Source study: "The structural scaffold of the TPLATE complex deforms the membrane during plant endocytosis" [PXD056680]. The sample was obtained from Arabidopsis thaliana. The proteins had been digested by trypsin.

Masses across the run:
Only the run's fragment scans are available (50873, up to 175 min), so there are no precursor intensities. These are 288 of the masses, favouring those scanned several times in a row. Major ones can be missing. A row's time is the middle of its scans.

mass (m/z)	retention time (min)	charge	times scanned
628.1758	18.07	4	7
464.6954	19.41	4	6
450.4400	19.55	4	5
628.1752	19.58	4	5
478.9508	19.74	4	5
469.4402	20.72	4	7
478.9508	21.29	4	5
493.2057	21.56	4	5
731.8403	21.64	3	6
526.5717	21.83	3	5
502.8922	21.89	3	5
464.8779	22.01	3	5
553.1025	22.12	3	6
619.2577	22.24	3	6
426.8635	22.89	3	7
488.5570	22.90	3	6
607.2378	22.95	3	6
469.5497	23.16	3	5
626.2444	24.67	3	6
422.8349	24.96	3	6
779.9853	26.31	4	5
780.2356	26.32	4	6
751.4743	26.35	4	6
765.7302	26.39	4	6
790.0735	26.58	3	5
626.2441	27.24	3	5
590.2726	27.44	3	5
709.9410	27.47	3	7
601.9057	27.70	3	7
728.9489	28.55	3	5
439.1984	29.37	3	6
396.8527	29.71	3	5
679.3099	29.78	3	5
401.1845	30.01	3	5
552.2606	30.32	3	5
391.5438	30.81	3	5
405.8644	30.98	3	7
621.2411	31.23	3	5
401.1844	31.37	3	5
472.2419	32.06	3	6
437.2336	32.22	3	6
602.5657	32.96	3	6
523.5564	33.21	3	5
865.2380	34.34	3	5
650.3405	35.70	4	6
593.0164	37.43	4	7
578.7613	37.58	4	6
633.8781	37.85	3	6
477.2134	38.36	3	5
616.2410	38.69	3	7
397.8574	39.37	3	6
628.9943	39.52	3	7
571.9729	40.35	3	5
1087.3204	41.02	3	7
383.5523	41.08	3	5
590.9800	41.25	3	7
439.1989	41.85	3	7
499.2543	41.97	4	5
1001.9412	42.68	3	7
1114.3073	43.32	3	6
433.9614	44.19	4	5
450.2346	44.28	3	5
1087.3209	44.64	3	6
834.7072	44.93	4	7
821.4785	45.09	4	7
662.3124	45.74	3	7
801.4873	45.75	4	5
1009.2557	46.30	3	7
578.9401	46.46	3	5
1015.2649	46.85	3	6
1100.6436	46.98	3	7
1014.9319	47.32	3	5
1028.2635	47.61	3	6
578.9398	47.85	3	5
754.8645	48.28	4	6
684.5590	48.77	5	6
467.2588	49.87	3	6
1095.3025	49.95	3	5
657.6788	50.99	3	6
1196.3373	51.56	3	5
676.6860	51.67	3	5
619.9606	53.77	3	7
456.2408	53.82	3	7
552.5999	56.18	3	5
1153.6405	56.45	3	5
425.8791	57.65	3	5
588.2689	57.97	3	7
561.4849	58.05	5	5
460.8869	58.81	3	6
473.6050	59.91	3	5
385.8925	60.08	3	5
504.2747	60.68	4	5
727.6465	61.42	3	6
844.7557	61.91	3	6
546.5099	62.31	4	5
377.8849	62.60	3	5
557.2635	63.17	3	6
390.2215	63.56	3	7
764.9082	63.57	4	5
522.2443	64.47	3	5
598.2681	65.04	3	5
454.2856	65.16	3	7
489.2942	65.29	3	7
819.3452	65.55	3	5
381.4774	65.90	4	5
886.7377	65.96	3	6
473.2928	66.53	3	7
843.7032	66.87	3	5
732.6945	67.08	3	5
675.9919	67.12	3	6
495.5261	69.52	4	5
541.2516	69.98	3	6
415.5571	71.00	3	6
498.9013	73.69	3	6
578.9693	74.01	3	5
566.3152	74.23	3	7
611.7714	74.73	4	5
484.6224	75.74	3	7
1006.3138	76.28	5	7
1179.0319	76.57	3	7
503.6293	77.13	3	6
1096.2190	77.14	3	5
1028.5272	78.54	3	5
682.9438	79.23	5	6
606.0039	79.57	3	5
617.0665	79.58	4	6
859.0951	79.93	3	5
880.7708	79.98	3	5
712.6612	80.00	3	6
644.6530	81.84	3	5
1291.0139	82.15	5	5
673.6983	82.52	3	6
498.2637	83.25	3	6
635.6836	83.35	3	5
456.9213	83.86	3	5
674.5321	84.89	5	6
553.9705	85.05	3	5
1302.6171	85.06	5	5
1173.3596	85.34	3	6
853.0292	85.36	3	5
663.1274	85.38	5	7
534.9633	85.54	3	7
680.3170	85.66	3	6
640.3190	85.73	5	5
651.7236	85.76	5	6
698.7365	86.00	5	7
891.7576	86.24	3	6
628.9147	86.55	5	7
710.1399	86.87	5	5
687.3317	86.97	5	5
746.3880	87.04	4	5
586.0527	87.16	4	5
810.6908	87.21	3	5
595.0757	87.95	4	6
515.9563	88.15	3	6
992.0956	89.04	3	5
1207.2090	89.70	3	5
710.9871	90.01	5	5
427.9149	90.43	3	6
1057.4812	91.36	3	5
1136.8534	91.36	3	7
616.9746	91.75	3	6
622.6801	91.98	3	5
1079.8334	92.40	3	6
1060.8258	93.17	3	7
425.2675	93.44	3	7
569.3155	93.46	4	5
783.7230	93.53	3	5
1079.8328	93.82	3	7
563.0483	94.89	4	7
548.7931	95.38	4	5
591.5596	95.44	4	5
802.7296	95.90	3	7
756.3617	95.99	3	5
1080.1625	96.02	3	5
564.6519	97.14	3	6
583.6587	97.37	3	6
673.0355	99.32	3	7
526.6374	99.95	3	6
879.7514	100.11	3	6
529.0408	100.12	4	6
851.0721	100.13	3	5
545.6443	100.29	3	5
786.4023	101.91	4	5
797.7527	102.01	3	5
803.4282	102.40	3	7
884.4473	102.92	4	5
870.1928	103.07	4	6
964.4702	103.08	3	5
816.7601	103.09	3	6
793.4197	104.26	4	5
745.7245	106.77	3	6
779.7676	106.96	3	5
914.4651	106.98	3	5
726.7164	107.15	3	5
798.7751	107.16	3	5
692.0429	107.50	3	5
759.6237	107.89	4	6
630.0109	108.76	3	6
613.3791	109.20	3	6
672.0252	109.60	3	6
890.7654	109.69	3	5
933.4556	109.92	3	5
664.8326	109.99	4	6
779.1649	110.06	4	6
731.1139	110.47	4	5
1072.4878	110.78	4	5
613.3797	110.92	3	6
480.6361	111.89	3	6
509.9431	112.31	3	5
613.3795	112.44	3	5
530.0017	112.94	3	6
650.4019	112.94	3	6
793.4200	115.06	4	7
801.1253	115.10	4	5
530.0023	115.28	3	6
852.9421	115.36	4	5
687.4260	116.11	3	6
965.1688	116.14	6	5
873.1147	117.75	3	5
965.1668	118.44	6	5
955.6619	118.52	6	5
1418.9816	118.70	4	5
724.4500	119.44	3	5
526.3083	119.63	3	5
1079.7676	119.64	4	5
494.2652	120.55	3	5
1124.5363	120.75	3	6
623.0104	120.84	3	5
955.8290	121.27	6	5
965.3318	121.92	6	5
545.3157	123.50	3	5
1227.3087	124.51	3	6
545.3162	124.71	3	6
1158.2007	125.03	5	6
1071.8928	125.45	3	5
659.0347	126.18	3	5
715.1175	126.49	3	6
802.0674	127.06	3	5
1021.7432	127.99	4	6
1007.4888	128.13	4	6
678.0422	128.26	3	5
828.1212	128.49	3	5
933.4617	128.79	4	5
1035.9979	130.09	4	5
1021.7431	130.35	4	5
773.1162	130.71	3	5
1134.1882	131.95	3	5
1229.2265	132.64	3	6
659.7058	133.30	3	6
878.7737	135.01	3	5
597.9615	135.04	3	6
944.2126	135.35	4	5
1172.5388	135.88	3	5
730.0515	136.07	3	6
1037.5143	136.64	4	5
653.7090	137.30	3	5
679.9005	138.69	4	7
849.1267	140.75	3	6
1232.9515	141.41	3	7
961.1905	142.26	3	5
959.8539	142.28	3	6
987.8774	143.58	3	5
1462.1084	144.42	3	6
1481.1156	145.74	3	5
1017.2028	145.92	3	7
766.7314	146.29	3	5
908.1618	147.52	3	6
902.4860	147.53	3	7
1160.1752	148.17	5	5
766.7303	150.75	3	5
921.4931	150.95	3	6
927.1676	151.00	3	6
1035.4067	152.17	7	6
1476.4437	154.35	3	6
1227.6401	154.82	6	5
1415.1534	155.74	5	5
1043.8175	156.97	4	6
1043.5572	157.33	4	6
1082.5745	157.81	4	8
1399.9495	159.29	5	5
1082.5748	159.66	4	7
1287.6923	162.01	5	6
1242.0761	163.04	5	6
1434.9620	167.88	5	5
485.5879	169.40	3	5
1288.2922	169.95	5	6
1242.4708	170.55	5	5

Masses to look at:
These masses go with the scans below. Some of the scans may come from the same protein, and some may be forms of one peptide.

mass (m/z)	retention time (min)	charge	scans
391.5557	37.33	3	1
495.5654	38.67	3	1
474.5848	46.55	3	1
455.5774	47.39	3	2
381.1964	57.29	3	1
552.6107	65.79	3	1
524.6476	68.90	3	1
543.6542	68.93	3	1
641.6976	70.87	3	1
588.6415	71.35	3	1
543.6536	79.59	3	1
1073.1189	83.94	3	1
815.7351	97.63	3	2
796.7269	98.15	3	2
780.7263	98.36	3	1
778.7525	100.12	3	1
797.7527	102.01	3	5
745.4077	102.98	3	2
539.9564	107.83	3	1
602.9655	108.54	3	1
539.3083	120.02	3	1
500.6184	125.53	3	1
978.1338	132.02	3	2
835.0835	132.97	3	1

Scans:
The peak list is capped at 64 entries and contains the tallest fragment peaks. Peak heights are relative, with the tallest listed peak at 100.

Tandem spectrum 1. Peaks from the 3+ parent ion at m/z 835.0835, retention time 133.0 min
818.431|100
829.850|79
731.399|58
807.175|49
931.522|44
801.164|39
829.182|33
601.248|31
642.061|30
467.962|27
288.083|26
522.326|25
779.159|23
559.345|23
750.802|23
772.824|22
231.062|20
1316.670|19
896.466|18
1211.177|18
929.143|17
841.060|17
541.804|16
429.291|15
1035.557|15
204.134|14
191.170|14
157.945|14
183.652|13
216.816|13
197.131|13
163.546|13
Peptide call: DDGLAEIC[Carbamidomethyl]SLLEQQISPSSVVDK [high]
Source protein: Transportin-1 (TRN1, Q8H0U4)
Assignments: 231.062 (b2) | 288.083 (b3) | 601.248 (b6) | 731.399 (y7) | 818.431 (y8) | 931.522 (y9) | 1316.670 (y12)

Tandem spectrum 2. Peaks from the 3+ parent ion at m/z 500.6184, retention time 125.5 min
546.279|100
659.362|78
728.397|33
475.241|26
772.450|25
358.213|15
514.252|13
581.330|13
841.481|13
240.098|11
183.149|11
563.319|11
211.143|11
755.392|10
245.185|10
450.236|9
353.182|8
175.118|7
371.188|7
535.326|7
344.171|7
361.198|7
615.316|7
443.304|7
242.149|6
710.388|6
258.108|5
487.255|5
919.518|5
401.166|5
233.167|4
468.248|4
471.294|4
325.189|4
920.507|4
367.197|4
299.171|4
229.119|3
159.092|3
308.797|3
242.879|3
Peptide call: EQLPLFIIANWR [very high]
Source protein: Acetyl-CoA carboxylase 2 (ACC2, F4I1L3)
Assignments: 159.092 (immonium W) | 175.118 (y1) | 183.149 (int(LP-CO)) | 211.143 (int(LP)) | 240.098 (b2-H2O) | 242.149 (int(QL)) | 258.108 (b2) | 299.171 (int(IAN)) | 344.171 (y2-NH3) | 353.182 (b3-H2O) | 358.213 (int(PLF)) | 361.198 (y2) | 371.188 (b3) | 450.236 (b4-H2O) | 468.248 (b4) | 471.294 (int(LPLF)) | 475.241 (y3) | 546.279 (y4) | 563.319 (b5-H2O) | 581.330 (b5) | 659.362 (y5) | 710.388 (b6-H2O) | 728.397 (b6) | 772.450 (y6) | 841.481 (b7) | 919.518 (y7)

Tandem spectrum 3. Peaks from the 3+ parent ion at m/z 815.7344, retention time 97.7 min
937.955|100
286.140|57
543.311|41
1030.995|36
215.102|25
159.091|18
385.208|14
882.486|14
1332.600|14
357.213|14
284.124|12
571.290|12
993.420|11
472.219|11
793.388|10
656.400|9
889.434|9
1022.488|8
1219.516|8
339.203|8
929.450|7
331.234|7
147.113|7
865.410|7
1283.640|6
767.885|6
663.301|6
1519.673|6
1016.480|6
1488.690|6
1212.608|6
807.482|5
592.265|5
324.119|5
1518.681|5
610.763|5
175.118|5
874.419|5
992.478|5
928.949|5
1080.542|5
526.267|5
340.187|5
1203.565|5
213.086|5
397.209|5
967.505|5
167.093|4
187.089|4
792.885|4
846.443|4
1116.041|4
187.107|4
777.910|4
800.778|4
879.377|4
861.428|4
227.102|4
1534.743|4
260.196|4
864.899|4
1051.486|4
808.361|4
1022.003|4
Peptide call: VDAVWPGWGH[Carbamidomethyl]ASENPELPDALK [moderate]
Source protein: Acetyl-CoA carboxylase 2 (ACC2, F4I1L3), if the peptide is right
Assignments: 147.113 (y1) | 159.091 (immonium W) | 187.107 (a2) | 213.086 (int(PD)) | 215.102 (b2) | 227.102 (int(PE)) | 260.196 (y2) | 284.124 (int(PDA)) | 286.140 (b3) | 331.234 (y3) | 340.187 (int(PEL)) | 357.213 (a4) | 385.208 (b4) | 397.209 (int(LPDA)) | 472.219 (int(DAVW)) | 543.311 (y5) | 571.290 (b5) | 592.265 (int(PGWGH[Carbamidomethyl])) | 656.400 (y6) | 663.301 (int(PGWGH[Carbamidomethyl]A)) | 767.885 (y14++) | 882.486 (y8) | 889.434 (y16++) | 928.949 (y17-H2O++) | 929.450 (y17-NH3++) | 937.955 (y17++) | 1022.003 (y18-H2O++) | 1022.488 (y18-NH3++) | 1030.995 (y18++) | 1080.542 (y19++) | 1116.041 (y20++) | 1212.608 (y11) | 1283.640 (y12) | 1534.743 (y14)

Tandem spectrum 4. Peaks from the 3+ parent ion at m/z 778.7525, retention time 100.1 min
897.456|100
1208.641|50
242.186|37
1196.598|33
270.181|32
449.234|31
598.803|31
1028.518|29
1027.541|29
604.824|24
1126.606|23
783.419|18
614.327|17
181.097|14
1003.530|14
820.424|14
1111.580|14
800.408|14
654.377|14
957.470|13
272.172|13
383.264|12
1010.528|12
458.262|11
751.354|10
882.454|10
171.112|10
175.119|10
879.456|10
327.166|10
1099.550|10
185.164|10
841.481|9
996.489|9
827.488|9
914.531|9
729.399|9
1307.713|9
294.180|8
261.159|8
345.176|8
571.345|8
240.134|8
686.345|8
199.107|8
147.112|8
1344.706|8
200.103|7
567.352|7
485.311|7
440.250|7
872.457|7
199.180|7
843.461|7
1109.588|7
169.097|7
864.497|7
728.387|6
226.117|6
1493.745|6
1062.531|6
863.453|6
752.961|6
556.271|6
Peptide call: IGSSLIAQAADVPTLPWSGSHVK [very high]
Source protein: Acetyl-CoA carboxylase 2 (ACC2, F4I1L3) (or a close relative)
Assignments: 147.112 (y1) | 171.112 (b2) | 181.097 (int(PT-H2O)) | 199.107 (int(PT)) | 200.103 (int(AQ)) | 240.134 (b3-H2O) | 327.166 (b4-H2O) | 345.176 (b4) | 440.250 (b5-H2O) | 449.234 (y8++) | 458.262 (b5) | 571.345 (b6) | 604.824 (y11++) | 614.327 (y6) | 800.408 (y7) | 841.481 (b9) | 879.456 (y8-H2O) | 882.454 (y17++) | 897.456 (y8) | 1010.528 (y9) | 1027.541 (b11) | 1109.588 (b12-NH3) | 1111.580 (y10) | 1126.606 (b12) | 1208.641 (y11) | 1307.713 (y12)

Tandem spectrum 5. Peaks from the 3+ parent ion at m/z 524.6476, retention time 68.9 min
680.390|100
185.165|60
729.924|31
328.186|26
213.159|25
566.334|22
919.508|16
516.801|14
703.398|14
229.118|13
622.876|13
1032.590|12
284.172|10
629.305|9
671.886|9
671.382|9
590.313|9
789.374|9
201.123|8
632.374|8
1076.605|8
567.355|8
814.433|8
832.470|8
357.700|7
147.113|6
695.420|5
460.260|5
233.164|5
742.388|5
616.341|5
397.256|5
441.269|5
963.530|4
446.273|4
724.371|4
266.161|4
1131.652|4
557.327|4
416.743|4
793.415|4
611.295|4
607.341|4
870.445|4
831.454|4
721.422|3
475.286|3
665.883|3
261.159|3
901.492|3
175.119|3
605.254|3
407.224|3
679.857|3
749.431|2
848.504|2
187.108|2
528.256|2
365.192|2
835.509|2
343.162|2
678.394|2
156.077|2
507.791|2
Peptide call: IVDIVLSHQGIIHK [very high]
Source protein: Acetyl-CoA carboxylase 2 (ACC2, F4I1L3)
Assignments: 147.113 (y1) | 185.165 (a2) | 201.123 (int(LS)) | 213.159 (b2) | 229.118 (int(DI)) | 266.161 (y2-H2O) | 284.172 (y2) | 328.186 (b3) | 397.256 (y3) | 416.743 (y7++) | 441.269 (b4) | 460.260 (y8++) | 507.791 (y9-H2O++) | 516.801 (y9++) | 557.327 (y10-H2O++) | 566.334 (y10++) | 567.355 (y5) | 622.876 (y11++) | 671.382 (y12-H2O++) | 671.886 (y12-H2O++ isotope) | 678.394 (y6-NH3) | 680.390 (y12++) | 695.420 (y6) | 729.924 (y13++) | 832.470 (y7) | 901.492 (y8-H2O) | 919.508 (y8) | 1032.590 (y9) | 1131.652 (y10)

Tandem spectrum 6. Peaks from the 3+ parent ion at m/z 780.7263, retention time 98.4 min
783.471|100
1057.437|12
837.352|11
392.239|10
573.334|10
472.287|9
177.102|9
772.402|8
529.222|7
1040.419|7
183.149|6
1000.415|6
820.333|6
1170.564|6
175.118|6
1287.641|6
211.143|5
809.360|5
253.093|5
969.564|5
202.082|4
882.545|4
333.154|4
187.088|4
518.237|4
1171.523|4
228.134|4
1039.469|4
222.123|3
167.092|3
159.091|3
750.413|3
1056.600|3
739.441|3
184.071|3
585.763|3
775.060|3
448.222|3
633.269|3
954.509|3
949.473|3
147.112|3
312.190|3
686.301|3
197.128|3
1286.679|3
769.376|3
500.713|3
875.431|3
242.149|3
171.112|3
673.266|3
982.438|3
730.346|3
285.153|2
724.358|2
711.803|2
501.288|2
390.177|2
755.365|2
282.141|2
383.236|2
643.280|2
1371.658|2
Peptide call: [Carbamidomethyl]-FQGQDGFYGINSSVPITPVTR [moderate]
Source protein: CID domain-containing protein (AN1_LOCUS14193, A0A654FCF4), if the peptide is right
Assignments: 171.112 (int(GI)) | 175.118 (y1) | 177.102 (a1) | 183.149 (int(PI-CO)) | 184.071 (int(NS-H2O)) | 197.128 (int(VP)) | 202.082 (int(NS)) | 211.143 (int(PI)) | 228.134 (y4-NH3++) | 312.190 (int(PIT)) | 333.154 (b2) | 383.236 (y7-H2O++) | 390.177 (b3) | 392.239 (y7++) | 448.222 (int(YGIN)) | 472.287 (y4) | 518.237 (b4) | 573.334 (y5) | 633.269 (b5) | 783.471 (y7) | 809.360 (a7) | 820.333 (b7-NH3) | 837.352 (b7) | 882.545 (y8) | 969.564 (y9) | 1000.415 (b8) | 1040.419 (b9-NH3) | 1056.600 (y10) | 1057.437 (b9)

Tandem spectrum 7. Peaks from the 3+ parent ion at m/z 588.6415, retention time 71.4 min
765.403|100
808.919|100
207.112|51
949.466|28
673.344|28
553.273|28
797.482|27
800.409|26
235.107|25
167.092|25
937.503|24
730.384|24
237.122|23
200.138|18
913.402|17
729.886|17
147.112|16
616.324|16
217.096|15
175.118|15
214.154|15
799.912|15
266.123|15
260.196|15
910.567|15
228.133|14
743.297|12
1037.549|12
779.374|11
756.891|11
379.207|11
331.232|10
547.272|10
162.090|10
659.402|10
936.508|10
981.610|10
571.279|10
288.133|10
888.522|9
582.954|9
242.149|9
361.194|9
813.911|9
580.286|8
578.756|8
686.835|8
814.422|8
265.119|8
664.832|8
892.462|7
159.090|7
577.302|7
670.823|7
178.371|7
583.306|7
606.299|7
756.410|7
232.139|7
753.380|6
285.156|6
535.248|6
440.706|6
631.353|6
Peptide call: FSALNH[Carbamidomethyl]TNYSQLALK [high]
Source protein: Acetyl-CoA carboxylase 2 (ACC2, F4I1L3)
Assignments: 147.112 (y1) | 200.138 (int(LN-CO)) | 207.112 (a2) | 214.154 (int(QL-CO)) | 217.096 (b2-H2O) | 228.133 (int(LN)) | 235.107 (b2) | 242.149 (int(QL)) | 260.196 (y2) | 288.133 (b3-H2O) | 331.232 (y3) | 582.954 (p-NH3+++) | 616.324 (y10++) | 659.402 (y6) | 664.832 (y11-NH3++) | 673.344 (y11++) | 729.886 (y12++) | 730.384 (y12++ isotope) | 756.891 (y13-NH3++) | 765.403 (y13++) | 799.912 (y14-H2O++) | 800.409 (y14-H2O++ isotope) | 808.919 (y14++) | 936.508 (y8) | 1037.549 (y9)

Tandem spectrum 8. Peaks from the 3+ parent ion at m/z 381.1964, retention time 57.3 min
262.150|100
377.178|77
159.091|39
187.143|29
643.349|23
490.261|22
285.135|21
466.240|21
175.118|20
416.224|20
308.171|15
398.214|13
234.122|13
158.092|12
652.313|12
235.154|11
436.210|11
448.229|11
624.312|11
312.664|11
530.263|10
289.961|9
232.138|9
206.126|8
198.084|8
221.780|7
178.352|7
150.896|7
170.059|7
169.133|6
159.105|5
Peptide call: [Carbamidomethyl]-IHTGWLDSR [low]; IH[Carbamidomethyl]TGWLDSR [very low]
Positional isomers that this scan does not fully resolve.
Source protein: Acetyl-CoA carboxylase 2 (ACC2, F4I1L3) (or a close relative), if the peptide is right
Assignments (best match): 158.092 (y1-NH3) | 159.091 (immonium W) | 175.118 (y1) | 262.150 (y2) | 308.171 (b2) | 377.178 (y3) | 448.229 (b4-H2O) | 466.240 (b4) | 490.261 (y4) | 652.313 (b5)

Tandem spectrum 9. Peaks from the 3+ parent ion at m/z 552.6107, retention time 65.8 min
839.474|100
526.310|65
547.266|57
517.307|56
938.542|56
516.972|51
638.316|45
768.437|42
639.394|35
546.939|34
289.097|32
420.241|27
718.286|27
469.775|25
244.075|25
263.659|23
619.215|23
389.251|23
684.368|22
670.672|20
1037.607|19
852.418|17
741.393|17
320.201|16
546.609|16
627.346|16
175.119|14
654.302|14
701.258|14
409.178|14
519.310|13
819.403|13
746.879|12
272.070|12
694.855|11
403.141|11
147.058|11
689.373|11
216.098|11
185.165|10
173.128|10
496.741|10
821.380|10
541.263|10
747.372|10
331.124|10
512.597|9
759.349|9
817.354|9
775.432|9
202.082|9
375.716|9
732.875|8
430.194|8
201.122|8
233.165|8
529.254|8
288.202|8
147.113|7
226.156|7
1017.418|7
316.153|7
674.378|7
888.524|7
Peptide call: [Carbamyl]-MNNSEVVAEIHTLR [low]
Source protein: a variant or close relative of Acetyl-CoA carboxylase 2 (ACC2, F4I1L3), if the peptide is right
Assignments: 147.058 (a1) | 175.119 (y1) | 202.082 (int(NS)) | 263.659 (y4++) | 272.070 (b2-NH3) | 288.202 (y2) | 289.097 (b2) | 316.153 (int(SEV)) | 320.201 (y5++) | 331.124 (int(NSE)) | 375.716 (y6-H2O++) | 389.251 (y3) | 403.141 (b3) | 420.241 (y7++) | 430.194 (int(NSEV)) | 469.775 (y8++) | 519.310 (y9++) | 526.310 (y4) | 546.609 (p-H2O+++) | 546.939 (p-NH3+++) | 619.215 (b5) | 627.346 (y11++) | 639.394 (y5) | 684.368 (y12++) | 701.258 (b6-NH3) | 718.286 (b6) | 732.875 (y13-NH3++) | 741.393 (y13++) | 768.437 (y6) | 817.354 (b7) | 839.474 (y7) | 938.542 (y8) | 1037.607 (y9)

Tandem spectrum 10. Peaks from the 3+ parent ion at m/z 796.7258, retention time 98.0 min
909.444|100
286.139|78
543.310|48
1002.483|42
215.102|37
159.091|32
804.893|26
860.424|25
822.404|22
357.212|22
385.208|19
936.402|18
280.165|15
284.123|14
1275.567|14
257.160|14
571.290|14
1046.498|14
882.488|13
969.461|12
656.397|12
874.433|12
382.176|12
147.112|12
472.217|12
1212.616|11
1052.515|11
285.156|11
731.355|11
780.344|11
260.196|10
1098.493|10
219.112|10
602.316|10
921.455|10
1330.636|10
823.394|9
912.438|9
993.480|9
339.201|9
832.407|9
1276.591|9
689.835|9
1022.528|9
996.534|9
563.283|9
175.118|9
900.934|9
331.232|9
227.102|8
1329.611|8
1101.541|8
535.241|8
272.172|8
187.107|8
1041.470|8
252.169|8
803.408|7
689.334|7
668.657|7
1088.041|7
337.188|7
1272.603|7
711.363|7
Peptide call: VDAVWPGWGHASENPELPDALK [very high]
Source protein: Acetyl-CoA carboxylase 2 (ACC2, F4I1L3)
Assignments: 147.112 (y1) | 159.091 (immonium W) | 187.107 (a2) | 215.102 (b2) | 227.102 (int(PE)) | 260.196 (y2) | 284.123 (int(PDA)) | 286.139 (b3) | 331.232 (y3) | 357.212 (a4) | 385.208 (b4) | 472.217 (int(DAVW)) | 535.241 (int(PGWGH)) | 543.310 (y5) | 571.290 (b5) | 656.397 (y6) | 823.394 (y15-H2O++) | 832.407 (y15++) | 882.488 (y8) | 900.934 (y17-NH3++) | 909.444 (y17++) | 993.480 (y18-H2O++) | 996.534 (y9) | 1002.483 (y18++) | 1212.616 (y11)

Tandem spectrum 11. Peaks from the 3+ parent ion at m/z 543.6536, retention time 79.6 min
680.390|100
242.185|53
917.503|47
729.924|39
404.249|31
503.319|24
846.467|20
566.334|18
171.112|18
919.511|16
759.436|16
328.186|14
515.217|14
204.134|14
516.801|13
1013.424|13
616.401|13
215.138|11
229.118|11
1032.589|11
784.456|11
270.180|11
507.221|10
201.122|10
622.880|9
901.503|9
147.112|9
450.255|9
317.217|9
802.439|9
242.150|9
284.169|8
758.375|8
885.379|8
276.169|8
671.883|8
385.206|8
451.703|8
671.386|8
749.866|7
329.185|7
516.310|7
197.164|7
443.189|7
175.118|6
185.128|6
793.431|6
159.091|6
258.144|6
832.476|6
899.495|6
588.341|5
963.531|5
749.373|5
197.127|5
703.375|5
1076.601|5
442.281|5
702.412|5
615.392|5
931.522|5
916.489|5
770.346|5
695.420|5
Relative to scan 5, this peptide measures about 57.02 Da heavier. Recurring here: that scan's y7, y8, y9, y9++, y10++, y11++, y12++ and y13++. Moved by the same mass: scan 5's b2 to 270.180, b3 to 385.206.
Peptide call: [Carbamidomethyl]-IVDIVLSHQGIIHK [high]
Source protein: Acetyl-CoA carboxylase 2 (ACC2, F4I1L3)
Assignments: 147.112 (y1) | 171.112 (b1) | 201.122 (int(LS)) | 229.118 (int(DI)) | 242.185 (a2) | 270.180 (b2) | 284.169 (y2) | 328.186 (int(VDI)) | 385.206 (b3) | 516.801 (y9++) | 566.334 (y10++) | 622.880 (y11++) | 671.386 (y12-H2O++) | 671.883 (y12-NH3++) | 680.390 (y12++) | 695.420 (y6) | 729.924 (y13++) | 832.476 (y7) | 901.503 (y8-H2O) | 919.511 (y8) | 1032.589 (y9)

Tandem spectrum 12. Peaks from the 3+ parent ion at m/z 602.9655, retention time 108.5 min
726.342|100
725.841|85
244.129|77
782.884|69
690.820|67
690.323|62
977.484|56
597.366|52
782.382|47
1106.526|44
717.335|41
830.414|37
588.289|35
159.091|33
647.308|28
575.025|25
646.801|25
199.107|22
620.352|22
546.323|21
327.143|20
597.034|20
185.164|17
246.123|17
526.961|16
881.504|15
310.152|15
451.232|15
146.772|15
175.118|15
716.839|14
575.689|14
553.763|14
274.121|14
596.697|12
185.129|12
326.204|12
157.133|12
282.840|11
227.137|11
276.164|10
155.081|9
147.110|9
Peptide call: SGVIASWEFLEHFER [very high]
Source protein: Acetyl-CoA carboxylase 2 (ACC2, F4I1L3)
Assignments: 157.133 (int(IA-CO)) | 159.091 (immonium W) | 175.118 (y1) | 185.129 (int(IA)) | 244.129 (b3) | 246.123 (int(SW-CO)) | 274.121 (int(SW)) | 451.232 (y3) | 553.763 (y8++) | 588.289 (y4) | 646.801 (y9++) | 647.308 (y9++ isotope) | 690.323 (y10++) | 690.820 (y10++ isotope) | 716.839 (y11-H2O++) | 717.335 (y5) | 725.841 (y11++) | 726.342 (y11++ isotope) | 782.382 (y12++) | 782.884 (y12++ isotope) | 830.414 (b8) | 977.484 (b9) | 1106.526 (y8)

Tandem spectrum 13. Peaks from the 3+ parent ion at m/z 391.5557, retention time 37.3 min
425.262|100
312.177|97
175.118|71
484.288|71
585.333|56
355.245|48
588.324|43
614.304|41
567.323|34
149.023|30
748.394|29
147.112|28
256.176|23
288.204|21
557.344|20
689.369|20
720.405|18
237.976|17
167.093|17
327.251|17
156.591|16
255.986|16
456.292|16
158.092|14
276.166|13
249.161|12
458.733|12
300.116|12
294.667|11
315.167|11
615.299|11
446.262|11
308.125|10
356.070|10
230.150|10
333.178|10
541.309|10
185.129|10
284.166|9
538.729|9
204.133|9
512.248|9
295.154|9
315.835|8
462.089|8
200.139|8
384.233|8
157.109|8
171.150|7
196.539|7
Peptide call: RVVETYIHR [very high]
Source protein: Acetyl-CoA carboxylase 2 (ACC2, F4I1L3)
Assignments: 156.591 (y2++) | 157.109 (y1-H2O) | 158.092 (y1-NH3) | 175.118 (y1) | 256.176 (b2) | 284.166 (b5-H2O++) | 294.667 (y4++) | 295.154 (y2-NH3) | 312.177 (y2) | 327.251 (a3) | 355.245 (b3) | 425.262 (y3) | 456.292 (a4) | 484.288 (b4) | 567.323 (b5-H2O) | 585.333 (b5) | 588.324 (y4) | 689.369 (y5) | 720.405 (a6) | 748.394 (b6)

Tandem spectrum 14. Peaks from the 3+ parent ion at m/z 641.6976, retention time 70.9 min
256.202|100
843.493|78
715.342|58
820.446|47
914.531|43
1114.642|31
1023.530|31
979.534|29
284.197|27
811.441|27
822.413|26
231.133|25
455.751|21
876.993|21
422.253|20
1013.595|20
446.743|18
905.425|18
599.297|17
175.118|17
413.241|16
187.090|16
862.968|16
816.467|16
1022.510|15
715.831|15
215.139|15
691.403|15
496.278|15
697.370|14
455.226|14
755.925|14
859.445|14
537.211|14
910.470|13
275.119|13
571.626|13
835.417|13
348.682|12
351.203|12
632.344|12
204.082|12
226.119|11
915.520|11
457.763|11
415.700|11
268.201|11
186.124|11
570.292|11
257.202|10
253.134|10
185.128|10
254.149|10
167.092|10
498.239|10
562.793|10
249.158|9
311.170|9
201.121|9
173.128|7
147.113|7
Peptide call: [Carbamidomethyl]-IIEEGPITVAPQETIKK [high]
Source protein: Acetyl-CoA carboxylase 2 (ACC2, F4I1L3)
Assignments: 147.113 (y1) | 173.128 (int(TV-CO)) | 201.121 (int(TV)) | 215.139 (int(IT)) | 226.119 (int(PQ)) | 256.202 (a2) | 284.197 (b2) | 413.241 (b3) | 422.253 (y7++) | 457.763 (y8++) | 599.297 (b5) | 691.403 (y13++) | 755.925 (y14++) | 811.441 (y15-H2O++) | 820.446 (y15++) | 843.493 (y7) | 876.993 (y16++) | 910.470 (b8) | 914.531 (y8) | 1013.595 (y9) | 1114.642 (y10)

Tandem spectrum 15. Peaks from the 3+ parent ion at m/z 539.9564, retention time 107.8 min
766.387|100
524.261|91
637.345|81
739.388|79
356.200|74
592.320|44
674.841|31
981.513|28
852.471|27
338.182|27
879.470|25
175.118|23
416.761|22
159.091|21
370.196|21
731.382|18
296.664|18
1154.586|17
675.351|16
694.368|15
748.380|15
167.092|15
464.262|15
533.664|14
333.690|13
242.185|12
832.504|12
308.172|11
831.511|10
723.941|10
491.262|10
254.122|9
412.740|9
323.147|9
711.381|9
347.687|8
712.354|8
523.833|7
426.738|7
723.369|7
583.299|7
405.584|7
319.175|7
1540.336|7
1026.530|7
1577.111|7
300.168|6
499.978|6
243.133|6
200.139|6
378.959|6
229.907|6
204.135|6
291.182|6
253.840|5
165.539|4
Peptide call: not identified

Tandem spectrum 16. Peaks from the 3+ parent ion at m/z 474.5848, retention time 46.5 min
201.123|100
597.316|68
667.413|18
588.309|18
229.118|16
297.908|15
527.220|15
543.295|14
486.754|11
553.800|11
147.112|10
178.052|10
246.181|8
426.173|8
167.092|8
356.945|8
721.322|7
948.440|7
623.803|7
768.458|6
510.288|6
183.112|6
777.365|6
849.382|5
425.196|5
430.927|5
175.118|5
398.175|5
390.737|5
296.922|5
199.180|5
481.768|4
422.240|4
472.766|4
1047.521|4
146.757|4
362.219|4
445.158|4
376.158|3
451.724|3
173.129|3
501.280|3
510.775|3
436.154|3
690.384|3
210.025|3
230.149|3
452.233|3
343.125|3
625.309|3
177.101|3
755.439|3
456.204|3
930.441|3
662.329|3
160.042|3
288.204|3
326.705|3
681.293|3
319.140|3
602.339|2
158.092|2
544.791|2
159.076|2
Peptide call: DLSSGH[Carbamidomethyl]TPGPAVVK [moderate]
Source protein: CID domain-containing protein (AN1_LOCUS14193, A0A654FCF4), if the peptide is right
Assignments: 147.112 (y1) | 173.129 (y3++) | 201.123 (a2) | 229.118 (b2) | 246.181 (y2) | 422.240 (int(PGPAV)) | 426.173 (int(SSGH[Carbamidomethyl])) | 472.766 (y9-H2O++) | 501.280 (y10-H2O++) | 510.288 (y10++) | 544.791 (y11-H2O++) | 553.800 (y11++) | 588.309 (y12-H2O++) | 597.316 (y12++) | 667.413 (y7) | 768.458 (y8)

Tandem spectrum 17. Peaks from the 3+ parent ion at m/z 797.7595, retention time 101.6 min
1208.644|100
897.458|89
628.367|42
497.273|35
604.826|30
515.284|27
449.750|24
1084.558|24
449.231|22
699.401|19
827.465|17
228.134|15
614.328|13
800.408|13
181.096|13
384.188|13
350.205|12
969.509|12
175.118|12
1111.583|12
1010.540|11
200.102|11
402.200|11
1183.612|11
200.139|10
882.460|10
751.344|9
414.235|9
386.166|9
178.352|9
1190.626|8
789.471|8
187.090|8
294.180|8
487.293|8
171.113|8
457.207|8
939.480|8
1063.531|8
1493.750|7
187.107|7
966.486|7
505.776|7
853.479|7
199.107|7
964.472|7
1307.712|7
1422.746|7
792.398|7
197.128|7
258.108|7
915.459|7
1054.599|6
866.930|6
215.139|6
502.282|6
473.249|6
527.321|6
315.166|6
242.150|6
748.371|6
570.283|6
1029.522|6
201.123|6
Against scan 4, the neutral mass is about 57.02 Da heavier. Shared peaks include scan 4's y8, y8++, y9, y10, y11, y11++, y12 and y17++. Shifted by that mass: that scan's b2 to 228.134, b4 to 402.200, b5 to 515.284, b6 to 628.367, b11 to 1084.558.
Peptide call: [Carbamidomethyl]-IGSSLIAQAADVPTLPWSGSHVK [high]
Source protein: Acetyl-CoA carboxylase 2 (ACC2, F4I1L3) (or a close relative)
Assignments: 171.113 (b1) | 181.096 (int(PT-H2O)) | 197.128 (int(VP)) | 199.107 (int(PT)) | 200.102 (int(AQ)) | 200.139 (a2) | 201.123 (int(SL)) | 215.139 (int(TL)) | 228.134 (b2) | 258.108 (int(AAD)) | 315.166 (b3) | 384.188 (b4-H2O) | 386.166 (int(QAAD)) | 402.200 (b4) | 449.231 (y8++) | 497.273 (b5-H2O) | 505.776 (y9++) | 515.284 (b5) | 604.826 (y11++) | 614.328 (y6) | 628.367 (b6) | 699.401 (b7) | 800.408 (y7) | 827.465 (b8) | 882.460 (y17++) | 897.458 (y8) | 1010.540 (y9) | 1084.558 (b11) | 1111.583 (y10) | 1190.626 (y11-H2O) | 1208.644 (y11) | 1307.712 (y12) | 1422.746 (y13) | 1493.750 (y14)

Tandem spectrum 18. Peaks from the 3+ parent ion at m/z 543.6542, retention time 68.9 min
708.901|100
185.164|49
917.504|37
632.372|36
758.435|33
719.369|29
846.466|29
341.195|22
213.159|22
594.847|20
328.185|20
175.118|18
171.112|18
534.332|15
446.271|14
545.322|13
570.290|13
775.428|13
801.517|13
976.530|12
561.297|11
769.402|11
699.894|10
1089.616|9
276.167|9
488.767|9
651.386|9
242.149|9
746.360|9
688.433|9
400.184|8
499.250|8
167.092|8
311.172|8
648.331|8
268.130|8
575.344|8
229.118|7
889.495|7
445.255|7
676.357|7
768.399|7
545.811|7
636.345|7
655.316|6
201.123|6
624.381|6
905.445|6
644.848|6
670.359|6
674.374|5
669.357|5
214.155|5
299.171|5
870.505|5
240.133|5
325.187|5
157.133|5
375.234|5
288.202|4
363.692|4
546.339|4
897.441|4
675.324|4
Against scan 5, this peptide measures about 57.02 Da heavier. Recurring here: that scan's b2 and b3. Shifted by that mass, divided by the ion's charge: scan 5's y2 to 341.195, y5 to 624.381, y7 to 889.495, y7++ to 445.255, y8 to 976.530.
Peptide call: IVDIVLSHQGIIH[Carbamidomethyl]K [moderate]
Source protein: Acetyl-CoA carboxylase 2 (ACC2, F4I1L3), if the peptide is right
Assignments: 171.112 (int(GI)) | 185.164 (a2) | 201.123 (int(LS)) | 213.159 (b2) | 229.118 (int(DI)) | 299.171 (int(QGI)) | 328.185 (b3) | 341.195 (y2) | 445.255 (y7++) | 488.767 (y8++) | 594.847 (y10++) | 624.381 (y5) | 651.386 (y11++) | 699.894 (y12-H2O++) | 708.901 (y12++) | 758.435 (y13++) | 889.495 (y7) | 976.530 (y8) | 1089.616 (y9)

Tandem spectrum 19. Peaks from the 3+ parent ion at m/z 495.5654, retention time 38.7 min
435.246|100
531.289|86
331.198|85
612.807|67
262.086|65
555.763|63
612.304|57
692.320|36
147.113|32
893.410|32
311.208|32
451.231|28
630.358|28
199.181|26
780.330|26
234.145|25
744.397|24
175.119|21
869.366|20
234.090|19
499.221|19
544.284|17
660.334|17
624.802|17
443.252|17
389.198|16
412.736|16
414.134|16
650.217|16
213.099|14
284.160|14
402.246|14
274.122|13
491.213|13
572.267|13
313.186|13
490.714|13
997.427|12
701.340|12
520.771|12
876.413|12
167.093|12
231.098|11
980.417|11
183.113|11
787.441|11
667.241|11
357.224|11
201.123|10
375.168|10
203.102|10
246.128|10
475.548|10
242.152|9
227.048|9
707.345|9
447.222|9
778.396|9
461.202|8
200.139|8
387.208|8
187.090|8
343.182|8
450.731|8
Peptide call: TC[Carbamidomethyl]LLQNDH[Carbamidomethyl]DPSK [low]; TC[Carbamidomethyl]LLQND[Carbamidomethyl]HDPSK [very low]; TC[Carbamidomethyl]LLQNDHD[Carbamidomethyl]PSK [very low]
Positional isomers that this scan does not fully resolve.
Source protein: Acetyl-CoA carboxylase 2 (ACC2, F4I1L3) (or a close relative), if the peptide is right
Assignments (best match): 147.113 (y1) | 234.090 (a2) | 234.145 (y2) | 262.086 (b2) | 313.186 (y3-H2O) | 331.198 (y3) | 375.168 (b3) | 387.208 (int(C[Carbamidomethyl]LL)) | 499.221 (y8++) | 555.763 (y9++) | 612.304 (y10++) | 612.807 (y10++ isotope) | 692.320 (y11++) | 869.366 (y7) | 997.427 (y8)

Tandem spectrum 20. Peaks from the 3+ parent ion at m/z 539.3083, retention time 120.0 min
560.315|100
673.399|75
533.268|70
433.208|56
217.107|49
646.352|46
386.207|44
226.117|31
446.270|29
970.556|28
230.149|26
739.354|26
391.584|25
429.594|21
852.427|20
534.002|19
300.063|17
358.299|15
Peptide call: [Carbamidomethyl]-SLQFLPSIINASLR [low]
Source protein: Acetyl-CoA carboxylase 2 (ACC2, F4I1L3), if the peptide is right
Assignments: 230.149 (a2) | 386.207 (b3) | 446.270 (y4) | 533.268 (b4) | 560.315 (y5) | 646.352 (b5) | 673.399 (y6) | 970.556 (y9)

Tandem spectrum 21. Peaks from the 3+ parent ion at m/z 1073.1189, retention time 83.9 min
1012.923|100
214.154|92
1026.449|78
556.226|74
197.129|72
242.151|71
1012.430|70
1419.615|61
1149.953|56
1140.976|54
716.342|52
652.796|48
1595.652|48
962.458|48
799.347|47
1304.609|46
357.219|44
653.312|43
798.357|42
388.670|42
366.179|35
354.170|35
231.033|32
Peptide call: unassigned

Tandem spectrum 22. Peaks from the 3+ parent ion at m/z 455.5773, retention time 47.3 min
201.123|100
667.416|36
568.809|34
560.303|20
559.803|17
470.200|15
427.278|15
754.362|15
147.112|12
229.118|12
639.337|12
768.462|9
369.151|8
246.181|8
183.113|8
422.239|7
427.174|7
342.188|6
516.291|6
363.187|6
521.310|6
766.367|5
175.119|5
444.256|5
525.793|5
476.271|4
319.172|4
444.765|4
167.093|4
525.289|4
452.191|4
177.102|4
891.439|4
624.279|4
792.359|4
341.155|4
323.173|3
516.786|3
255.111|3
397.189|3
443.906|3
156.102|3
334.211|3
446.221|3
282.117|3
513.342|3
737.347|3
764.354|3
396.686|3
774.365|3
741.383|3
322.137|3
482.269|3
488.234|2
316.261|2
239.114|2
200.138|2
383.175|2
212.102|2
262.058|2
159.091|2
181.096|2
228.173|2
Peptide call: DLSSGHTPGPAVVK [very high]
Source protein: CID domain-containing protein (AN1_LOCUS14193, A0A654FCF4)
Assignments: 147.112 (y1) | 200.138 (y4-NH3++) | 201.123 (a2) | 228.173 (y2-H2O) | 229.118 (b2) | 239.114 (int(HT)) | 246.181 (y2) | 282.117 (int(SGH)) | 323.173 (int(PGPA)) | 334.211 (y7++) | 369.151 (int(SSGH)) | 422.239 (int(PGPAV)) | 444.256 (y9-H2O++) | 513.342 (y5) | 516.291 (y11-H2O++) | 521.310 (int(PGPAVV)) | 525.289 (y11++) | 525.793 (y11++ isotope) | 559.803 (y12-H2O++) | 560.303 (y12-H2O++ isotope) | 568.809 (y12++) | 667.416 (y7) | 768.462 (y8)

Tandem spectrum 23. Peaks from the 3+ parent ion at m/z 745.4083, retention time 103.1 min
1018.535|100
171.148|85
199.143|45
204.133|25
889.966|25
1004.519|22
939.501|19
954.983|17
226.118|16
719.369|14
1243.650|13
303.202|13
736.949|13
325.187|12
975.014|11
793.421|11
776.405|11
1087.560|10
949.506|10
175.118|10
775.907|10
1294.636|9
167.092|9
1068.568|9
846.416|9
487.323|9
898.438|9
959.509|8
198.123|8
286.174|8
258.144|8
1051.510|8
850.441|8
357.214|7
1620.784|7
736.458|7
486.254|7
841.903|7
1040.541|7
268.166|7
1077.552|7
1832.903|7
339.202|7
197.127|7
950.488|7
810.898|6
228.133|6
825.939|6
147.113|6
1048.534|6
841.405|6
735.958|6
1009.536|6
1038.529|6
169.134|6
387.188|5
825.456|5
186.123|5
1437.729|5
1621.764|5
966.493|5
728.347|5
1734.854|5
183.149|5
Peptide call: VVSAVEVLH[Carbamidomethyl]GVQIDEDALVGK [moderate]
Source protein: CID domain-containing protein (AN1_LOCUS14193, A0A654FCF4), if the peptide is right
Assignments: 147.113 (y1) | 171.148 (a2) | 186.123 (y2-H2O) | 199.143 (b2) | 204.133 (y2) | 228.133 (int(VQ)) | 258.144 (int(VSA)) | 268.166 (b3-H2O) | 286.174 (b3) | 303.202 (y3) | 339.202 (b4-H2O) | 357.214 (b4) | 387.188 (int(SAVE)) | 487.323 (y5) | 719.369 (y13++) | 775.907 (y14++) | 776.405 (y14++ isotope) | 846.416 (y8) | 889.966 (y16++) | 939.501 (y17++) | 959.509 (y9) | 966.493 (b18++) | 975.014 (y18++) | 1009.536 (y19-H2O++) | 1018.535 (y19++) | 1087.560 (y10) | 1243.650 (y12) | 1437.729 (y13)

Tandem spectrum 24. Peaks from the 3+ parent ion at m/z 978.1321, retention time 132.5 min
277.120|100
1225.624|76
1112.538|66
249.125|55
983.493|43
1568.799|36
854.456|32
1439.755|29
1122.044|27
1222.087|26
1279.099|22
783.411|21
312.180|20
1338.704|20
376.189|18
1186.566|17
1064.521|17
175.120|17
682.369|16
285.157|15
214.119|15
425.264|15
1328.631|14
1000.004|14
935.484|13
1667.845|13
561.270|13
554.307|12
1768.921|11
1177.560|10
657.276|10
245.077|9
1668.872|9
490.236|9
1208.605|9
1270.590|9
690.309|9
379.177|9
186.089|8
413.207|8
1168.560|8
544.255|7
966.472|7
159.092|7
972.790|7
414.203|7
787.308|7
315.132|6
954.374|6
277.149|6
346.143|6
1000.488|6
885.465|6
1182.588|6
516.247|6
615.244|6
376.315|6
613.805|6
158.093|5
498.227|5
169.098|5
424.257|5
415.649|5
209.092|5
Peptide call: FEVNAEDEETTVETILEEATQEIHR [very high]
Source protein: Acetyl-CoA carboxylase 2 (ACC2, F4I1L3)
Assignments: 158.093 (y1-NH3) | 175.120 (y1) | 186.089 (int(NA)) | 214.119 (int(VN)) | 245.077 (int(ED)) | 249.125 (a2) | 277.120 (b2) | 285.157 (int(VNA)) | 312.180 (y2) | 315.132 (int(NAE)) | 376.189 (b3) | 414.203 (int(EVNA)) | 425.264 (y3) | 490.236 (b4) | 554.307 (y4) | 561.270 (b5) | 682.369 (y5) | 690.309 (b6) | 783.411 (y6) | 854.456 (y7) | 935.484 (y16++) | 966.472 (y8-NH3) | 983.493 (y8) | 1000.004 (y17++) | 1064.521 (y18++) | 1112.538 (y9) | 1122.044 (y19++) | 1177.560 (y20-H2O++) | 1186.566 (y20++) | 1208.605 (y10-NH3) | 1222.087 (y21++) | 1225.624 (y10) | 1270.590 (y22-NH3++) | 1279.099 (y22++) | 1328.631 (y23++) | 1338.704 (y11) | 1439.755 (y12) | 1568.799 (y13) | 1667.845 (y14) | 1768.921 (y15)

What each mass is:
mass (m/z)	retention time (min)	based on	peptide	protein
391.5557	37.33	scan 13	RVVETYIHR	ACC2
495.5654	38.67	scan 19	TC[Carbamidomethyl]LLQNDH[Carbamidomethyl]DPSK (uncertain)	ACC2 (or a close relative), if the peptide is right
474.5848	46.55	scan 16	DLSSGH[Carbamidomethyl]TPGPAVVK (uncertain)	CID domain-containing protein (A0A654FCF4), if the peptide is right
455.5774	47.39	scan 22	DLSSGHTPGPAVVK	CID domain-containing protein (A0A654FCF4)
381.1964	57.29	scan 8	[Carbamidomethyl]-IHTGWLDSR (uncertain)	ACC2 (or a close relative), if the peptide is right
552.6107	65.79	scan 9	[Carbamyl]-MNNSEVVAEIHTLR (uncertain)	a variant or close relative of ACC2, if the peptide is right
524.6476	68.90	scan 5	IVDIVLSHQGIIHK	ACC2
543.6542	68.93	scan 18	IVDIVLSHQGIIH[Carbamidomethyl]K (uncertain)	ACC2, if the peptide is right
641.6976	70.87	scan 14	[Carbamidomethyl]-IIEEGPITVAPQETIKK	ACC2
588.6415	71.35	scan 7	FSALNH[Carbamidomethyl]TNYSQLALK	ACC2
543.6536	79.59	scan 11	[Carbamidomethyl]-IVDIVLSHQGIIHK	ACC2
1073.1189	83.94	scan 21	unknown	-
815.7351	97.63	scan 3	VDAVWPGWGH[Carbamidomethyl]ASENPELPDALK (uncertain)	ACC2, if the peptide is right
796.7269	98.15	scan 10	VDAVWPGWGHASENPELPDALK	ACC2
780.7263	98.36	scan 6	[Carbamidomethyl]-FQGQDGFYGINSSVPITPVTR (uncertain)	CID domain-containing protein (A0A654FCF4), if the peptide is right
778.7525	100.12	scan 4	IGSSLIAQAADVPTLPWSGSHVK	ACC2 (or a close relative)
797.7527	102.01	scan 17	[Carbamidomethyl]-IGSSLIAQAADVPTLPWSGSHVK	ACC2 (or a close relative)
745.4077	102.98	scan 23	VVSAVEVLH[Carbamidomethyl]GVQIDEDALVGK (uncertain)	CID domain-containing protein (A0A654FCF4), if the peptide is right
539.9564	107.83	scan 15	unknown	-
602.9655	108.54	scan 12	SGVIASWEFLEHFER	ACC2
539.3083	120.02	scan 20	[Carbamidomethyl]-SLQFLPSIINASLR (only a guess)	ACC2, if the peptide is right
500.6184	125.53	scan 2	EQLPLFIIANWR	ACC2
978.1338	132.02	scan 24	FEVNAEDEETTVETILEEATQEIHR	ACC2
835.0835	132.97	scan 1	DDGLAEIC[Carbamidomethyl]SLLEQQISPSSVVDK	TRN1

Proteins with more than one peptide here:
- Scans 2, 4, 5, 7, 10, 11, 12, 13, 14, 17 and 24: 9 peptides of Acetyl-CoA carboxylase 2 (ACC2, F4I1L3). These scans cover residues 223-244, 265-287, 403-419, 1044-1057, 1083-1097, 1172-1180, 1198-1212, 1492-1516 and 2051-2062 of its 2355 residues. 1 of the peptides could also come from a close relative. Scans 3, 8, 9, 18, 19 and 20 may belong here too.